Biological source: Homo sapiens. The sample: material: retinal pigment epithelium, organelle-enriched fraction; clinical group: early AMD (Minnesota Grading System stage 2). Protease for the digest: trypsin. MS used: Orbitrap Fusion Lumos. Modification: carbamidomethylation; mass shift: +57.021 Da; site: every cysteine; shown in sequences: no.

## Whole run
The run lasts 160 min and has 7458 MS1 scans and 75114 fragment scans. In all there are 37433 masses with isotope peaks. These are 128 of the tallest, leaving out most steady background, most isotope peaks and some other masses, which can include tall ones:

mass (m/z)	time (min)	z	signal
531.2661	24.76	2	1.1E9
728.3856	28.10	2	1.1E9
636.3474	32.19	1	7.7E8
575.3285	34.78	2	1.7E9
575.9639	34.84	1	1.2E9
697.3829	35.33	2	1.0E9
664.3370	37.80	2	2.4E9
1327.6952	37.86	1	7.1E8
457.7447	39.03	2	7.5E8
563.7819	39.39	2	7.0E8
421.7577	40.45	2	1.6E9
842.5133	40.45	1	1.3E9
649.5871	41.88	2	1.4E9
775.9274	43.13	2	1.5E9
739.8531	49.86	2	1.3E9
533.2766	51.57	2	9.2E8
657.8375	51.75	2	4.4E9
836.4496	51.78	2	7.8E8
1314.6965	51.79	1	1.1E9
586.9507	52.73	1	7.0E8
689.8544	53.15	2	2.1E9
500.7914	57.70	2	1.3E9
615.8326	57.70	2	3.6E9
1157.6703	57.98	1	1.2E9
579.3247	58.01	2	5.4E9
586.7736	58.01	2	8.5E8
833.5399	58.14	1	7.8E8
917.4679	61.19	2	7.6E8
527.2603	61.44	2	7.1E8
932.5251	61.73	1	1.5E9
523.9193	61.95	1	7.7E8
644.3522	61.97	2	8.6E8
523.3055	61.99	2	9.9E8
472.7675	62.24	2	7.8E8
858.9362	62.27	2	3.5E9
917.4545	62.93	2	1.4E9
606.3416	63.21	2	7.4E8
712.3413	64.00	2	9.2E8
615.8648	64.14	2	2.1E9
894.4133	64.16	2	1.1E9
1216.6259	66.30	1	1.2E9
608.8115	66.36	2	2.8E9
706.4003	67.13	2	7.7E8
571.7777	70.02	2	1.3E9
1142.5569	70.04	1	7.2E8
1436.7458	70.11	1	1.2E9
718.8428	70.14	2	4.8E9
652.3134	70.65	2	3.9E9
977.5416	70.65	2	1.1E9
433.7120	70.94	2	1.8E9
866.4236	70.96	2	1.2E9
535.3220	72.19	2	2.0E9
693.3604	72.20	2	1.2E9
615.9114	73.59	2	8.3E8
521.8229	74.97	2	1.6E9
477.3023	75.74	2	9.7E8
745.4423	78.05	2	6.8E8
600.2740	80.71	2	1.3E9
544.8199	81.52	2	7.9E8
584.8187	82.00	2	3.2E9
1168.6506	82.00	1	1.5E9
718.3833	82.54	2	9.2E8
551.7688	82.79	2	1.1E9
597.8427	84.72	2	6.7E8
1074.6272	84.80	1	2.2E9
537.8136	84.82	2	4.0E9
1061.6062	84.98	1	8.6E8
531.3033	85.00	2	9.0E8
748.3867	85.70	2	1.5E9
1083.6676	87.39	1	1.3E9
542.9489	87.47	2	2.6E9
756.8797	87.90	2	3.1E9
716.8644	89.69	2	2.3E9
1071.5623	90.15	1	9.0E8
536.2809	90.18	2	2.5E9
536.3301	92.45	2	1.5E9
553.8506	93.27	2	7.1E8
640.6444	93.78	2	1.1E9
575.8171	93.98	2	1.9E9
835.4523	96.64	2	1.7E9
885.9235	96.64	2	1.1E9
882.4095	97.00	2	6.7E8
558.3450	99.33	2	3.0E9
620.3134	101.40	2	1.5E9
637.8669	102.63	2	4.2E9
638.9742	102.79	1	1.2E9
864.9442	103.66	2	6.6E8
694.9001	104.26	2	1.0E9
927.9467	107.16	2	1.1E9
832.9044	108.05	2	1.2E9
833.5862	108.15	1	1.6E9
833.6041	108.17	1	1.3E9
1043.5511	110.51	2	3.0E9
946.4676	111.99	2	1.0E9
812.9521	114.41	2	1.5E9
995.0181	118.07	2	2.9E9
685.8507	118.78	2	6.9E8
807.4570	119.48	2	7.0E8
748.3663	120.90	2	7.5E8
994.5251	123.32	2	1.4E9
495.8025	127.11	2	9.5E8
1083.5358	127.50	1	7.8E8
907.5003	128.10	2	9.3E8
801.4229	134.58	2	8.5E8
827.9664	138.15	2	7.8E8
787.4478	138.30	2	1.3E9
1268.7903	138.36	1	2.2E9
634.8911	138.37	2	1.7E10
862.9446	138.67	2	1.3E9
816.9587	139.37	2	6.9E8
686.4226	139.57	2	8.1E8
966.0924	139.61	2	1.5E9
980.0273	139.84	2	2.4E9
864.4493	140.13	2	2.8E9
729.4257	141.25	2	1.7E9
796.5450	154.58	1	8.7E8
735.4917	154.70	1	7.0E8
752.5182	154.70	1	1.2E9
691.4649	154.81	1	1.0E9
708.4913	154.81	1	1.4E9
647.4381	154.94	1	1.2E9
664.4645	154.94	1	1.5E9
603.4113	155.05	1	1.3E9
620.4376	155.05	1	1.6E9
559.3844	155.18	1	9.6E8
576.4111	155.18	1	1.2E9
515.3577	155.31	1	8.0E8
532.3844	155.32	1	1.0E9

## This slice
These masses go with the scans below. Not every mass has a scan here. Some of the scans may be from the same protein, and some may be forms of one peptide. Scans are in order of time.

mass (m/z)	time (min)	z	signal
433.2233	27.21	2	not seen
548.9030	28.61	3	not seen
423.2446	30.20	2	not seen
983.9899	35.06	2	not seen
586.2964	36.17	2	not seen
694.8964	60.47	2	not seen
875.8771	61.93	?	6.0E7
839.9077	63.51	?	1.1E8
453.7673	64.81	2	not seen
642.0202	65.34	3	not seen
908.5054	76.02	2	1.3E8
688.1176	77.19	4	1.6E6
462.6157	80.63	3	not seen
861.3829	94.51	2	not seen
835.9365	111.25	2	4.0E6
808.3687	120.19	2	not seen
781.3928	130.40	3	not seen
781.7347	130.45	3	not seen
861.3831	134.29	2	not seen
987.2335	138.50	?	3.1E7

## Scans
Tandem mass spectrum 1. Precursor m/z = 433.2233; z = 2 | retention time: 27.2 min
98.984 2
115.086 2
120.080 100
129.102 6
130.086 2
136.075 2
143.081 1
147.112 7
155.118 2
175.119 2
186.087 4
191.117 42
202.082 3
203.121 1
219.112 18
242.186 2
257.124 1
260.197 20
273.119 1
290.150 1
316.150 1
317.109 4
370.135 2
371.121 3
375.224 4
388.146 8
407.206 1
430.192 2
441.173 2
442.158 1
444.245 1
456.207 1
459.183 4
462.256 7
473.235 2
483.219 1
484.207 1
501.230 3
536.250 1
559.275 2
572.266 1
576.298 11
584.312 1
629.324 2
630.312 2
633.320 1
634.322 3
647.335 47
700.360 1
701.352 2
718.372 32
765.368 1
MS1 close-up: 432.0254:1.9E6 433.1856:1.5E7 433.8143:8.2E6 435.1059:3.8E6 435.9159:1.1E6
Ranked matches: {"FAANSDLK": 0.99}
From: ADP-dependent glucokinase (ADPGK, Q9BRR6)
Annotated peaks:
* 147.112 = y1
* 260.197 = y2
* 375.224 = y3
* 462.256 = y4
* 576.298 = y5
* 647.335 = y6
* 718.372 = y7
* 219.112 = b2
* 290.150 = b3
* 129.102 = y1-H2O
* 130.086 = y1-NH3
* 242.186 = y2-H2O
* 444.245 = y4-H2O
* 559.275 = y5-NH3
* 629.324 = y6-H2O
* 630.312 = y6-NH3
* 700.360 = y7-H2O
* 701.352 = y7-NH3
* 191.117 = a2
* 115.086 = internal AA-CO
* 143.081 = internal AA
* 186.087 = internal AN
* 202.082 = internal NS
* 257.124 = internal AAN
* 273.119 = internal ANS
* 316.150 = internal SDL
* 317.109 = internal NSD
* 388.146 = internal ANSD
* 430.192 = internal NSDL
* 120.080 = F immonium

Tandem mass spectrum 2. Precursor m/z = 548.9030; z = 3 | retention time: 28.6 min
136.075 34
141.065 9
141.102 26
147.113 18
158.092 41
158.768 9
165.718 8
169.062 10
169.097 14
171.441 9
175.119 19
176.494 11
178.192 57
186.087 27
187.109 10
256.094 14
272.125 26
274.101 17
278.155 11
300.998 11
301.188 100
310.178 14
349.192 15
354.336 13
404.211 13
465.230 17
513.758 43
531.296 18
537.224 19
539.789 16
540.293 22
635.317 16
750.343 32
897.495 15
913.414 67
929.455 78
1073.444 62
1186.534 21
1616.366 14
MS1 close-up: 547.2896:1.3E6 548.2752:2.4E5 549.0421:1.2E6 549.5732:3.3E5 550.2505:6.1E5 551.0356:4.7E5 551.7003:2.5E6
Ranked matches: {"NADGTICYDSTHYK": 0.99}
From: Aldo-keto reductase family 1 member A1 (AKR1A1, P14550)
Annotated peaks:
* 147.113 = y1
* 310.178 = y2
* 635.317 = y5
* 750.343 = y6
* 913.414 = y7
* 1073.444 = y8
* 537.224 = y8 2+
* 1186.534 = y9
* 186.087 = b2
* 169.062 = b2-NH3
* 158.092 = a2
* 136.075 = Y immonium

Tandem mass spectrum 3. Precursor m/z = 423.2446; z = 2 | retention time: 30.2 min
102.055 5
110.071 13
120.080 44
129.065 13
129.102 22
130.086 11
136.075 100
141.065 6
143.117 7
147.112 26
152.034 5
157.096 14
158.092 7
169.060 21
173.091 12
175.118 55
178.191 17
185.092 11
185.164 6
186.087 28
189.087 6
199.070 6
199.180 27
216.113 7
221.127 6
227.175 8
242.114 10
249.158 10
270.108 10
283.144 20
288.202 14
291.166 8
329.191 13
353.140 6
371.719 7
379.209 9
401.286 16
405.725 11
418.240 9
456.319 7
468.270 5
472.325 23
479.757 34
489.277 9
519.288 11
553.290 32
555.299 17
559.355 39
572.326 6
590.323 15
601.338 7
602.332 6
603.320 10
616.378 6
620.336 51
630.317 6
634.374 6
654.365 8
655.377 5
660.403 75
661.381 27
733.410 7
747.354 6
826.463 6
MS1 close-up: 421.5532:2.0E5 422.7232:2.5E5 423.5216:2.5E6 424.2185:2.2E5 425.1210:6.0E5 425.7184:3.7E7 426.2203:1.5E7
Ranked matches: {"QGTSALIR": 0.99}
From: MAP7 domain-containing protein 3 (MAP7D3, Q8IWC1)
Annotated peaks:
* 175.118 = y1
* 288.202 = y2
* 401.286 = y3
* 472.325 = y4
* 559.355 = y5
* 660.403 = y6
* 186.087 = b2
* 169.060 = b2-NH3
* 270.108 = b3-NH3
* 158.092 = a2

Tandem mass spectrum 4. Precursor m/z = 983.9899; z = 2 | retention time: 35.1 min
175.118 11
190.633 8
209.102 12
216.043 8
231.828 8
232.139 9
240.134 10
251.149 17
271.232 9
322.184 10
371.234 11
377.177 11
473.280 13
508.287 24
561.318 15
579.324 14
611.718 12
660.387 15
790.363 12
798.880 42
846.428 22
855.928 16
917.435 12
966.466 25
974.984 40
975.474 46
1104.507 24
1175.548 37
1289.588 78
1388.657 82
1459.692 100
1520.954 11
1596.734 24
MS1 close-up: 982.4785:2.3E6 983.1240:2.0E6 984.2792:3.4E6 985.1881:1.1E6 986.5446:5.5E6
Ranked matches: {"EKLHAVNAEECNVLQGR": 0.99}
From: Enoyl-CoA delta isomerase 2 (ECI2, O75521)
Annotated peaks:
* 175.118 = y1
* 232.139 = y2
* 473.280 = y4
* 846.428 = y7
* 975.474 = y8
* 1104.507 = y9
* 1175.548 = y10
* 1289.588 = y11
* 1388.657 = y12
* 1459.692 = y13
* 1596.734 = y14
* 798.880 = y14 2+
* 371.234 = b3
* 508.287 = b4
* 579.324 = b5
* 790.363 = y14-NH3 2+
* 240.134 = b2-H2O
* 561.318 = b5-H2O
* 660.387 = b6-H2O
* 974.984 = parent-H2O 2+
* 209.102 = internal HA
* 251.149 = internal LH

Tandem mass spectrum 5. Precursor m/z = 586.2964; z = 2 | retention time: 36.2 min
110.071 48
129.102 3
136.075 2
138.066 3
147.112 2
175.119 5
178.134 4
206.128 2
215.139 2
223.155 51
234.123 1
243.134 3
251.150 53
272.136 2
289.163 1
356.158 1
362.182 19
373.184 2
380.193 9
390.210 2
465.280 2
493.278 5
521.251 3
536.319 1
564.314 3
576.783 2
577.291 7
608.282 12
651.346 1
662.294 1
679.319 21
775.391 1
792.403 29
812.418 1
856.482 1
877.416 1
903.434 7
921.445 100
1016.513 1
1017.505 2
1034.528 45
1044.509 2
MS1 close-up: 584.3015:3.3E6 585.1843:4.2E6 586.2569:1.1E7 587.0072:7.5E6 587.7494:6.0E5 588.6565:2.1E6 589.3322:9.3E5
Ranked matches: {"HLELASMTNR": 0.99}
From: ADP-dependent glucokinase (ADPGK, Q9BRR6)
Annotated peaks:
* 175.119 = y1
* 289.163 = y2
* 390.210 = y3
* 521.251 = y4
* 608.282 = y5
* 679.319 = y6
* 792.403 = y7
* 921.445 = y8
* 1034.528 = y9
* 251.150 = b2
* 380.193 = b3
* 493.278 = b4
* 564.314 = b5
* 651.346 = b6
* 272.136 = y2-NH3
* 373.184 = y3-NH3
* 662.294 = y6-NH3
* 903.434 = y8-H2O
* 1016.513 = y9-H2O
* 1017.505 = y9-NH3
* 362.182 = b3-H2O
* 223.155 = a2
* 465.280 = a4
* 536.319 = a5
* 577.291 = parent-H2O 2+
* 215.139 = internal LE-CO
* 243.134 = internal LE
* 110.071 = H immonium

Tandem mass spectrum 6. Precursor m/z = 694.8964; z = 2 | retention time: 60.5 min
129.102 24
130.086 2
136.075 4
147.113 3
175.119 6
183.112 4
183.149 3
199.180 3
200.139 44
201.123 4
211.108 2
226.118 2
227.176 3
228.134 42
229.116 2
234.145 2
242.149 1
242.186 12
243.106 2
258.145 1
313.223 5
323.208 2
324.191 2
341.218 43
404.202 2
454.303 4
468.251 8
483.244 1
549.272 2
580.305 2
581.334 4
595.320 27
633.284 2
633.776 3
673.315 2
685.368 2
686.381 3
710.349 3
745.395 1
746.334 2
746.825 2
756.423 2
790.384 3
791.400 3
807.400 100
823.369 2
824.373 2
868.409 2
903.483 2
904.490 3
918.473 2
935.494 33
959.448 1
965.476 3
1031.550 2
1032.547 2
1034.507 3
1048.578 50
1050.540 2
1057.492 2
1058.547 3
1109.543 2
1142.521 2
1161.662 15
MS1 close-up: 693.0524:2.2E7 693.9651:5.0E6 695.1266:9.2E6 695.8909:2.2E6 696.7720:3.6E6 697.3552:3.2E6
Ranked matches: {"NLILKPDGSLYR": 0.99}
From: Regulator of G-protein signaling 9 (RGS9, O75916)
Annotated peaks:
* 175.119 = y1
* 595.320 = y5
* 710.349 = y6
* 807.400 = y7
* 404.202 = y7 2+
* 935.494 = y8
* 468.251 = y8 2+
* 1048.578 = y9
* 1161.662 = y10
* 581.334 = y10 2+
* 228.134 = b2
* 341.218 = b3
* 454.303 = b4
* 918.473 = y8-NH3
* 1031.550 = y9-NH3
* 211.108 = b2-NH3
* 323.208 = b3-H2O
* 324.191 = b3-NH3
* 200.139 = a2
* 313.223 = a3
* 686.381 = parent-NH3 2+
* 183.112 = internal SL-H2O
* 199.180 = internal LI-CO
* 201.123 = internal SL
* 227.176 = internal LI
* 242.186 = internal LK
* 258.145 = internal GSL
* 633.284 = internal PDGSLY
* 136.075 = Y immonium
* 1032.547 = y9-NH3 isotope

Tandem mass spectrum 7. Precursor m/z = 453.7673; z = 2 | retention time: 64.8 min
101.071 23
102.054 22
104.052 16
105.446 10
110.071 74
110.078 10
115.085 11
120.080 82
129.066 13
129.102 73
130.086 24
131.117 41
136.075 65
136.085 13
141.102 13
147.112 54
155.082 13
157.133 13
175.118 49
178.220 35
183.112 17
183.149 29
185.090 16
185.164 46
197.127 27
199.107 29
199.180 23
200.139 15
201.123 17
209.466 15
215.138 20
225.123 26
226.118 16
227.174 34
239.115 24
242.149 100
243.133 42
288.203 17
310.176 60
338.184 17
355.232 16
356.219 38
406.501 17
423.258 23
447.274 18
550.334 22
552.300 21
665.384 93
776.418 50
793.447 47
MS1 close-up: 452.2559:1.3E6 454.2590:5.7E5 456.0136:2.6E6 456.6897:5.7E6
Ranked matches: {"LQLELYK": 0.99}
From: Huntingtin (HTT, P42858)
Annotated peaks:
* 147.112 = y1
* 310.176 = y2
* 423.258 = y3
* 552.300 = y4
* 665.384 = y5
* 793.447 = y6
* 242.149 = b2
* 355.232 = b3
* 129.102 = y1-H2O
* 130.086 = y1-NH3
* 776.418 = y6-NH3
* 225.123 = b2-NH3
* 356.219 = internal LEL
* 101.071 = Q immonium
* 102.054 = E immonium
* 136.075 = Y immonium

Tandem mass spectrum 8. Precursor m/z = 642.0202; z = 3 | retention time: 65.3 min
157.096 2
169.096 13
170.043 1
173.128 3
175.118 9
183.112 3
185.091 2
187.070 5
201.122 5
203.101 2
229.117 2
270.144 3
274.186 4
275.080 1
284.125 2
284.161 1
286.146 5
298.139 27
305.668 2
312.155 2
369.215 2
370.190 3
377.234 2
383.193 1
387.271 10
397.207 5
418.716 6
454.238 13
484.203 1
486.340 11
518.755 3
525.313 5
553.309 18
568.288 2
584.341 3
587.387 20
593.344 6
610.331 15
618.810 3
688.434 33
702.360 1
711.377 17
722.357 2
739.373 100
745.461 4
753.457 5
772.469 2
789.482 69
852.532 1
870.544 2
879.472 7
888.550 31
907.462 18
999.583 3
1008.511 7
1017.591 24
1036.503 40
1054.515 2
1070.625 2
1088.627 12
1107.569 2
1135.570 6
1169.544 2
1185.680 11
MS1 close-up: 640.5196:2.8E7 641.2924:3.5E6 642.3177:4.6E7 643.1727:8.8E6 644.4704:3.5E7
Ranked matches: {"REPAVGEPAEVTTTVLVR": 0.99}
From: Intercellular adhesion molecule 1 (ICAM1, P05362)
Annotated peaks:
* 175.118 = y1
* 274.186 = y2
* 387.271 = y3
* 486.340 = y4
* 587.387 = y5
* 688.434 = y6
* 789.482 = y7
* 888.550 = y8
* 1017.591 = y9
* 1088.627 = y10
* 1185.680 = y11
* 593.344 = y11 2+
* 454.238 = b4
* 553.309 = b5
* 610.331 = b6
* 305.668 = b6 2+
* 739.373 = b7
* 370.190 = b7 2+
* 418.716 = b8 2+
* 907.462 = b9
* 1036.503 = b10
* 518.755 = b10 2+
* 1135.570 = b11
* 568.288 = b11 2+
* 618.810 = b12 2+
* 870.544 = y8-H2O
* 999.583 = y9-H2O
* 1070.625 = y10-H2O
* 584.341 = y11-H2O 2+
* 525.313 = a5
* 711.377 = a7
* 879.472 = a9
* 1008.511 = a10
* 1107.569 = a11
* 157.096 = internal VG
* 169.096 = internal PA
* 173.128 = internal VT-CO
* 183.112 = internal VT-H2O
* 185.091 = internal TT-H2O
* 187.070 = internal GE
* 201.122 = internal VT
* 203.101 = internal TT
* 229.117 = internal EV
* 284.125 = internal GEP
* 298.139 = internal EPA
* 383.193 = internal VGEP
* 397.207 = internal EPAV

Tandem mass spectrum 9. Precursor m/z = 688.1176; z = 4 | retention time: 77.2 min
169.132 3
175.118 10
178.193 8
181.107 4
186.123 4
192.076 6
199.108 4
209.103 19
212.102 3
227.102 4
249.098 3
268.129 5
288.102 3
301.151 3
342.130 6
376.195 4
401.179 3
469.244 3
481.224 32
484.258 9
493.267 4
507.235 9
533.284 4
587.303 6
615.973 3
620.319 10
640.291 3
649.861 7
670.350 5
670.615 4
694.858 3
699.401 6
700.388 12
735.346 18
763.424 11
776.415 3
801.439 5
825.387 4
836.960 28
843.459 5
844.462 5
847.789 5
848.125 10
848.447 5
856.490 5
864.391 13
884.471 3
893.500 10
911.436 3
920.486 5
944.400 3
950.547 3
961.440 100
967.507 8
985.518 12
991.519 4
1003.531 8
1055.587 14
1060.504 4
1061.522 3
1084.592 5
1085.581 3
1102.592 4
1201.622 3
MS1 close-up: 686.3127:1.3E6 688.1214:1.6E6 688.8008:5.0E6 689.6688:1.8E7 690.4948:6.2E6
Ranked matches: {"AHMDGKPNLIFQVANTRPSPLTSVR": 0.90}
From: Inward rectifier potassium channel 13 (KCNJ13, O60928)
Annotated peaks:
* 175.118 = y1
* 856.490 = y8
* 649.861 = y12 2+
* 699.401 = y13 2+
* 763.424 = y14 2+
* 836.960 = y15 2+
* 893.500 = y16 2+
* 1055.587 = y19 2+
* 847.789 = y23 3+
* 209.103 = b2
* 640.291 = b6
* 181.107 = a2
* 301.151 = internal DGK
* 848.125 = y23 3+ isotope

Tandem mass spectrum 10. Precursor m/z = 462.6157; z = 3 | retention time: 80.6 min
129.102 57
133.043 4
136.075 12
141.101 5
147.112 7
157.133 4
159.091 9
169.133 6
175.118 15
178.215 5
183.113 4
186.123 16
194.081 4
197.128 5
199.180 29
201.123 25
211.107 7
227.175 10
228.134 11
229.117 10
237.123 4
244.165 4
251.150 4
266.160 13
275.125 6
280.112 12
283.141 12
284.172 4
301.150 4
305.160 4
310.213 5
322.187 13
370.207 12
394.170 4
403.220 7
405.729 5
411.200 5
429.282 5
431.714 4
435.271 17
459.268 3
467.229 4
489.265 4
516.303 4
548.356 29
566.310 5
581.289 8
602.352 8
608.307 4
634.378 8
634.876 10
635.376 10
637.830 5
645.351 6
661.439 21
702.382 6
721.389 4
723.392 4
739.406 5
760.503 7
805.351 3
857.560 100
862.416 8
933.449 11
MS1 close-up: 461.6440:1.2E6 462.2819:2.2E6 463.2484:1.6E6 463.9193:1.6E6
Ranked matches: {"VQDGKPVILLFR as its M+1 isotope": 0.90}
From: Aladin (AAAS, Q9NRG9)
Annotated peaks:
* 175.118 = y1
* 322.187 = y2
* 435.271 = y3
* 548.356 = y4
* 661.439 = y5
* 760.503 = y6
* 857.560 = y7
* 429.282 = y7 2+
* 228.134 = b2
* 305.160 = y2-NH3
* 634.378 = y11-H2O 2+
* 634.876 = y11-NH3 2+
* 211.107 = b2-NH3
* 608.307 = b6-NH3
* 301.150 = internal DGK
* 310.213 = internal PVI
* 635.376 = y11-NH3 2+ isotope

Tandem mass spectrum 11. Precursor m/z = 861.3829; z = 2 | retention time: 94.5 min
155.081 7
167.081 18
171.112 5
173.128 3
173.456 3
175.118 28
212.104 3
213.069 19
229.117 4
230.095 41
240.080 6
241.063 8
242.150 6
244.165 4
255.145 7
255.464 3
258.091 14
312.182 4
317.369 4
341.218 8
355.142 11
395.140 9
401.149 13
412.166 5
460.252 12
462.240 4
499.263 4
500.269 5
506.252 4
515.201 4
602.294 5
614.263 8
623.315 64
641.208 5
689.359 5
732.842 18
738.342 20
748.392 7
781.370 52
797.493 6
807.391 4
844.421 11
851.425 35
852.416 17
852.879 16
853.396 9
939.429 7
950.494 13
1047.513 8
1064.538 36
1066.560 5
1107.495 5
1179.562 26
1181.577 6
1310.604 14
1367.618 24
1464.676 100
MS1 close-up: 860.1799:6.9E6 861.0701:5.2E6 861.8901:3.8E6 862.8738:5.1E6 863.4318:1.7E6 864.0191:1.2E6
Ranked matches: {"CPPGMDNVLDYGLDR": 0.99}
From: Regulator of G-protein signaling 9 (RGS9, O75916)
Annotated peaks:
* 175.118 = y1
* 460.252 = y4
* 623.315 = y5
* 738.342 = y6
* 851.425 = y7
* 950.494 = y8
* 1064.538 = y9
* 1179.562 = y10
* 1310.604 = y11
* 1367.618 = y12
* 1464.676 = y13
* 732.842 = y13 2+
* 781.370 = y14 2+
* 258.091 = b2
* 355.142 = b3
* 412.166 = b4
* 1047.513 = y9-NH3
* 240.080 = b2-H2O
* 230.095 = a2
* 155.081 = internal PG
* 171.112 = internal GL
* 229.117 = internal LD
* 401.149 = internal PGMD
* 614.263 = internal PGMDNV

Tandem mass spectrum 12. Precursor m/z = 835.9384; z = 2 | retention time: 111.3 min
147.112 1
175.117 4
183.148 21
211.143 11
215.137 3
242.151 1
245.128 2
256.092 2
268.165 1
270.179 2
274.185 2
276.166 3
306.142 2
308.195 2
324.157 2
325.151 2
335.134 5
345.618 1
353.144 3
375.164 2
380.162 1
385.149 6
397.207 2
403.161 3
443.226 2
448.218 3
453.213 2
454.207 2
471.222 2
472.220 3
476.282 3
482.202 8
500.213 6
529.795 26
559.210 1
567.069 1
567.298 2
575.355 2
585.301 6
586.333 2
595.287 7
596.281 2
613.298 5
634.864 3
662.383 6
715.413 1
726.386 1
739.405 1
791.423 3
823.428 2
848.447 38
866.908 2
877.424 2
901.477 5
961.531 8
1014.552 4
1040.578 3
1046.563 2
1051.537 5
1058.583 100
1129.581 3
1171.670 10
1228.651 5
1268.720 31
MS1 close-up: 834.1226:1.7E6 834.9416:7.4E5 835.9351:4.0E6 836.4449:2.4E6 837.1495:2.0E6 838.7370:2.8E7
Ranked matches: {"D[Dehydrated]GTFPLPIGESVTVTR": 0.60, "DGT[Dehydrated]FPLPIGESVTVTR": 0.25}
Same sequence; the site is what is uncertain.
From: Intercellular adhesion molecule 1 (ICAM1, P05362)
Annotated peaks under the best match:
* 175.117 = y1
* 276.166 = y2
* 476.282 = y4
* 575.355 = y5
* 662.383 = y6
* 791.423 = y7
* 848.447 = y8
* 961.531 = y9
* 1058.583 = y10
* 529.795 = y10 2+
* 1171.670 = y11
* 586.333 = y11 2+
* 1268.720 = y12
* 634.864 = y12 2+
* 256.092 = b3
* 403.161 = b4
* 500.213 = b5
* 613.298 = b6
* 823.428 = b8
* 1040.578 = y10-H2O
* 385.149 = b4-H2O
* 482.202 = b5-H2O
* 595.287 = b6-H2O
* 375.164 = a4
* 472.220 = a5
* 585.301 = a6
* 183.148 = internal PL-CO
* 211.143 = internal PL
* 245.128 = internal FP
* 268.165 = internal PIG
* 306.142 = internal GTF
* 308.195 = internal PLP
* 397.207 = internal PIGE

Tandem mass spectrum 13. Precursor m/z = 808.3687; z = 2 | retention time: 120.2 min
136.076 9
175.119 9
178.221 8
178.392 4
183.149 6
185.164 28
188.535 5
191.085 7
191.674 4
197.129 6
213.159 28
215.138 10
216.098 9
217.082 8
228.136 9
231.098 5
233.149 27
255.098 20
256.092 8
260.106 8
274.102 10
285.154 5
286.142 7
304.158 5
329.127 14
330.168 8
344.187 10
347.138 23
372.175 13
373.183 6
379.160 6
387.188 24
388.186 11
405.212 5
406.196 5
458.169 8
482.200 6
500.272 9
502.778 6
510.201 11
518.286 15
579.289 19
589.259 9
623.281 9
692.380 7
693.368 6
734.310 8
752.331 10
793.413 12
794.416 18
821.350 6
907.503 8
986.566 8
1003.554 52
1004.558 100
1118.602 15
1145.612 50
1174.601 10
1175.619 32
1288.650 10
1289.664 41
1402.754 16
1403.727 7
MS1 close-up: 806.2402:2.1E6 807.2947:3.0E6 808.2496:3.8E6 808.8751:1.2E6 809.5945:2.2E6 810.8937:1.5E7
Ranked matches: {"MSQYLESMQIGDTI": 0.90}
From: NADH-cytochrome b5 reductase 3 (CYB5R3, P00387)
Annotated peaks:
* 233.149 = y2
* 518.286 = y5
* 347.138 = b3
* 510.201 = b4
* 623.281 = b5
* 752.331 = b6
* 215.138 = y2-H2O
* 330.168 = y3-H2O
* 387.188 = y4-H2O
* 500.272 = y5-H2O
* 329.127 = b3-H2O
* 734.310 = b6-H2O
* 821.350 = b7-H2O
* 191.085 = a2
* 256.092 = internal GDT-H2O
* 274.102 = internal GDT
* 286.142 = internal IGD
* 379.160 = internal SQY
* 388.186 = internal YLE-H2O
* 405.212 = internal QYL
* 406.196 = internal YLE
* 136.076 = Y immonium

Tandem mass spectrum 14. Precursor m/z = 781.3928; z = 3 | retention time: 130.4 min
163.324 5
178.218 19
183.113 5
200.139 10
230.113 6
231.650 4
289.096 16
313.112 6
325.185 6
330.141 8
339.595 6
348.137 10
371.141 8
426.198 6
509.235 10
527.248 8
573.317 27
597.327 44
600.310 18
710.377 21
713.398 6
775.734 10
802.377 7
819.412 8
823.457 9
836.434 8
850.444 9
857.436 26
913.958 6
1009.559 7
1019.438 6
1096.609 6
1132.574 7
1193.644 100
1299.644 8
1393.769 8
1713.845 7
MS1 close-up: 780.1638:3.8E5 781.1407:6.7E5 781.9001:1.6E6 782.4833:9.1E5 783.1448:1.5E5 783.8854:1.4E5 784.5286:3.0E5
Ranked matches: {"[Gln->pyro-Glu]-QNSLTQFM[Oxidation]SIPSSVIHPAMVR": 0.99}
From: Translation initiation factor eIF2B subunit delta (EIF2B4, Q9UI10)
Annotated peaks:
* 573.317 = y5
* 710.377 = y6
* 823.457 = y7
* 1009.559 = y9
* 1096.609 = y10
* 1193.644 = y11
* 597.327 = y11 2+
* 1393.769 = y13
* 313.112 = b3
* 426.198 = b4
* 527.248 = b5
* 802.377 = b7
* 509.235 = b5-H2O
* 230.113 = internal TQ

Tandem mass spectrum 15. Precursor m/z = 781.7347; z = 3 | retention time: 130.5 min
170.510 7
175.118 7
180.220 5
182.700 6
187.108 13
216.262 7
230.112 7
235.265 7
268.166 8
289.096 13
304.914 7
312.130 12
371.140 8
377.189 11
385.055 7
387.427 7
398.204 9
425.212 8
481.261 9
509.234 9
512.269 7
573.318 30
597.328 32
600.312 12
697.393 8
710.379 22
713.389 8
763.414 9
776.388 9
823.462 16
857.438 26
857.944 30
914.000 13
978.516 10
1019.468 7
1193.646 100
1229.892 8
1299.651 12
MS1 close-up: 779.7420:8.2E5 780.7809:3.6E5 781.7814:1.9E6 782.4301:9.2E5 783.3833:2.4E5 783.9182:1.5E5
Compared with scan 14, the neutral mass is about 1.03 Da heavier. Shared peaks include that scan's y5, y6, y7, y11 and y11 2+.
Ranked matches: {"QNSLTQFMSIPSSVIHPAMVR": 0.90}
From: Translation initiation factor eIF2B subunit delta (EIF2B4, Q9UI10)
Annotated peaks:
* 175.118 = y1
* 573.318 = y5
* 710.379 = y6
* 823.462 = y7
* 1193.646 = y11
* 597.328 = y11 2+
* 697.393 = y13 2+
* 312.130 = b3-H2O
* 425.212 = b4-H2O
* 1019.468 = b9-H2O
* 187.108 = internal SV
* 230.112 = internal TQ

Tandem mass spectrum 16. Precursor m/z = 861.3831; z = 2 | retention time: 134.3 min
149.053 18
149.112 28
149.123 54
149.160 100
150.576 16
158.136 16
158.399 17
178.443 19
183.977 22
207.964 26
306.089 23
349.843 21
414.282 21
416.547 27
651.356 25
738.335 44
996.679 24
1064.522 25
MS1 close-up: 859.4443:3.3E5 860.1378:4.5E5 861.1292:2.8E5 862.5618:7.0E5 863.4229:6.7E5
Ranked matches: {"CPPGMDNVLDYGLDR": 0.60}
From: Regulator of G-protein signaling 9 (RGS9, O75916), if the peptide is right
Annotated peaks:
* 738.335 = y6
* 1064.522 = y9

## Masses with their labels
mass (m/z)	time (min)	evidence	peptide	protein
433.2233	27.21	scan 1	FAANSDLK	ADPGK
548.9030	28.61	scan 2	NADGTICYDSTHYK	AKR1A1
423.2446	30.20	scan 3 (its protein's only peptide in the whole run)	QGTSALIR	MAP7D3 (rests on one peptide)
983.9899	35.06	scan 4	EKLHAVNAEECNVLQGR	ECI2
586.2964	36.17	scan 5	HLELASMTNR	ADPGK
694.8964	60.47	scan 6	NLILKPDGSLYR	RGS9
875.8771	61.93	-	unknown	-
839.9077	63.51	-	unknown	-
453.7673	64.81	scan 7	LQLELYK	HTT
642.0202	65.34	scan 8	REPAVGEPAEVTTTVLVR	ICAM1
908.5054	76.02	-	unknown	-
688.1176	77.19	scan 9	AHMDGKPNLIFQVANTRPSPLTSVR	KCNJ13
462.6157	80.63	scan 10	VQDGKPVILLFR as its M+1 isotope	AAAS
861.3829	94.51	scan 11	CPPGMDNVLDYGLDR	RGS9
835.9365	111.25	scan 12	D[Dehydrated]GTFPLPIGESVTVTR (site uncertain)	ICAM1
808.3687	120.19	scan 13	MSQYLESMQIGDTI	CYB5R3
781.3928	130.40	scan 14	[Gln->pyro-Glu]-QNSLTQFM[Oxidation]SIPSSVIHPAMVR	EIF2B4
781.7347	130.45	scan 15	QNSLTQFMSIPSSVIHPAMVR	EIF2B4
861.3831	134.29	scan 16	CPPGMDNVLDYGLDR (uncertain)	RGS9, if the peptide is right
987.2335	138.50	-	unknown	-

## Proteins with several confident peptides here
- Scans 1 and 5: 2 peptides of ADP-dependent glucokinase (ADPGK, Q9BRR6). These scans cover residues 167-174 and 295-304 of its 497 residues.
- Scans 6 and 11: 2 peptides of Regulator of G-protein signaling 9 (RGS9, O75916). These scans cover residues 91-102 and 193-207 of its 674 residues. Scan 16 may belong here too.
- Scans 8 and 12: 2 peptides of Intercellular adhesion molecule 1 (ICAM1, P05362). These scans cover residues 159-176 and 434-449 of its 532 residues.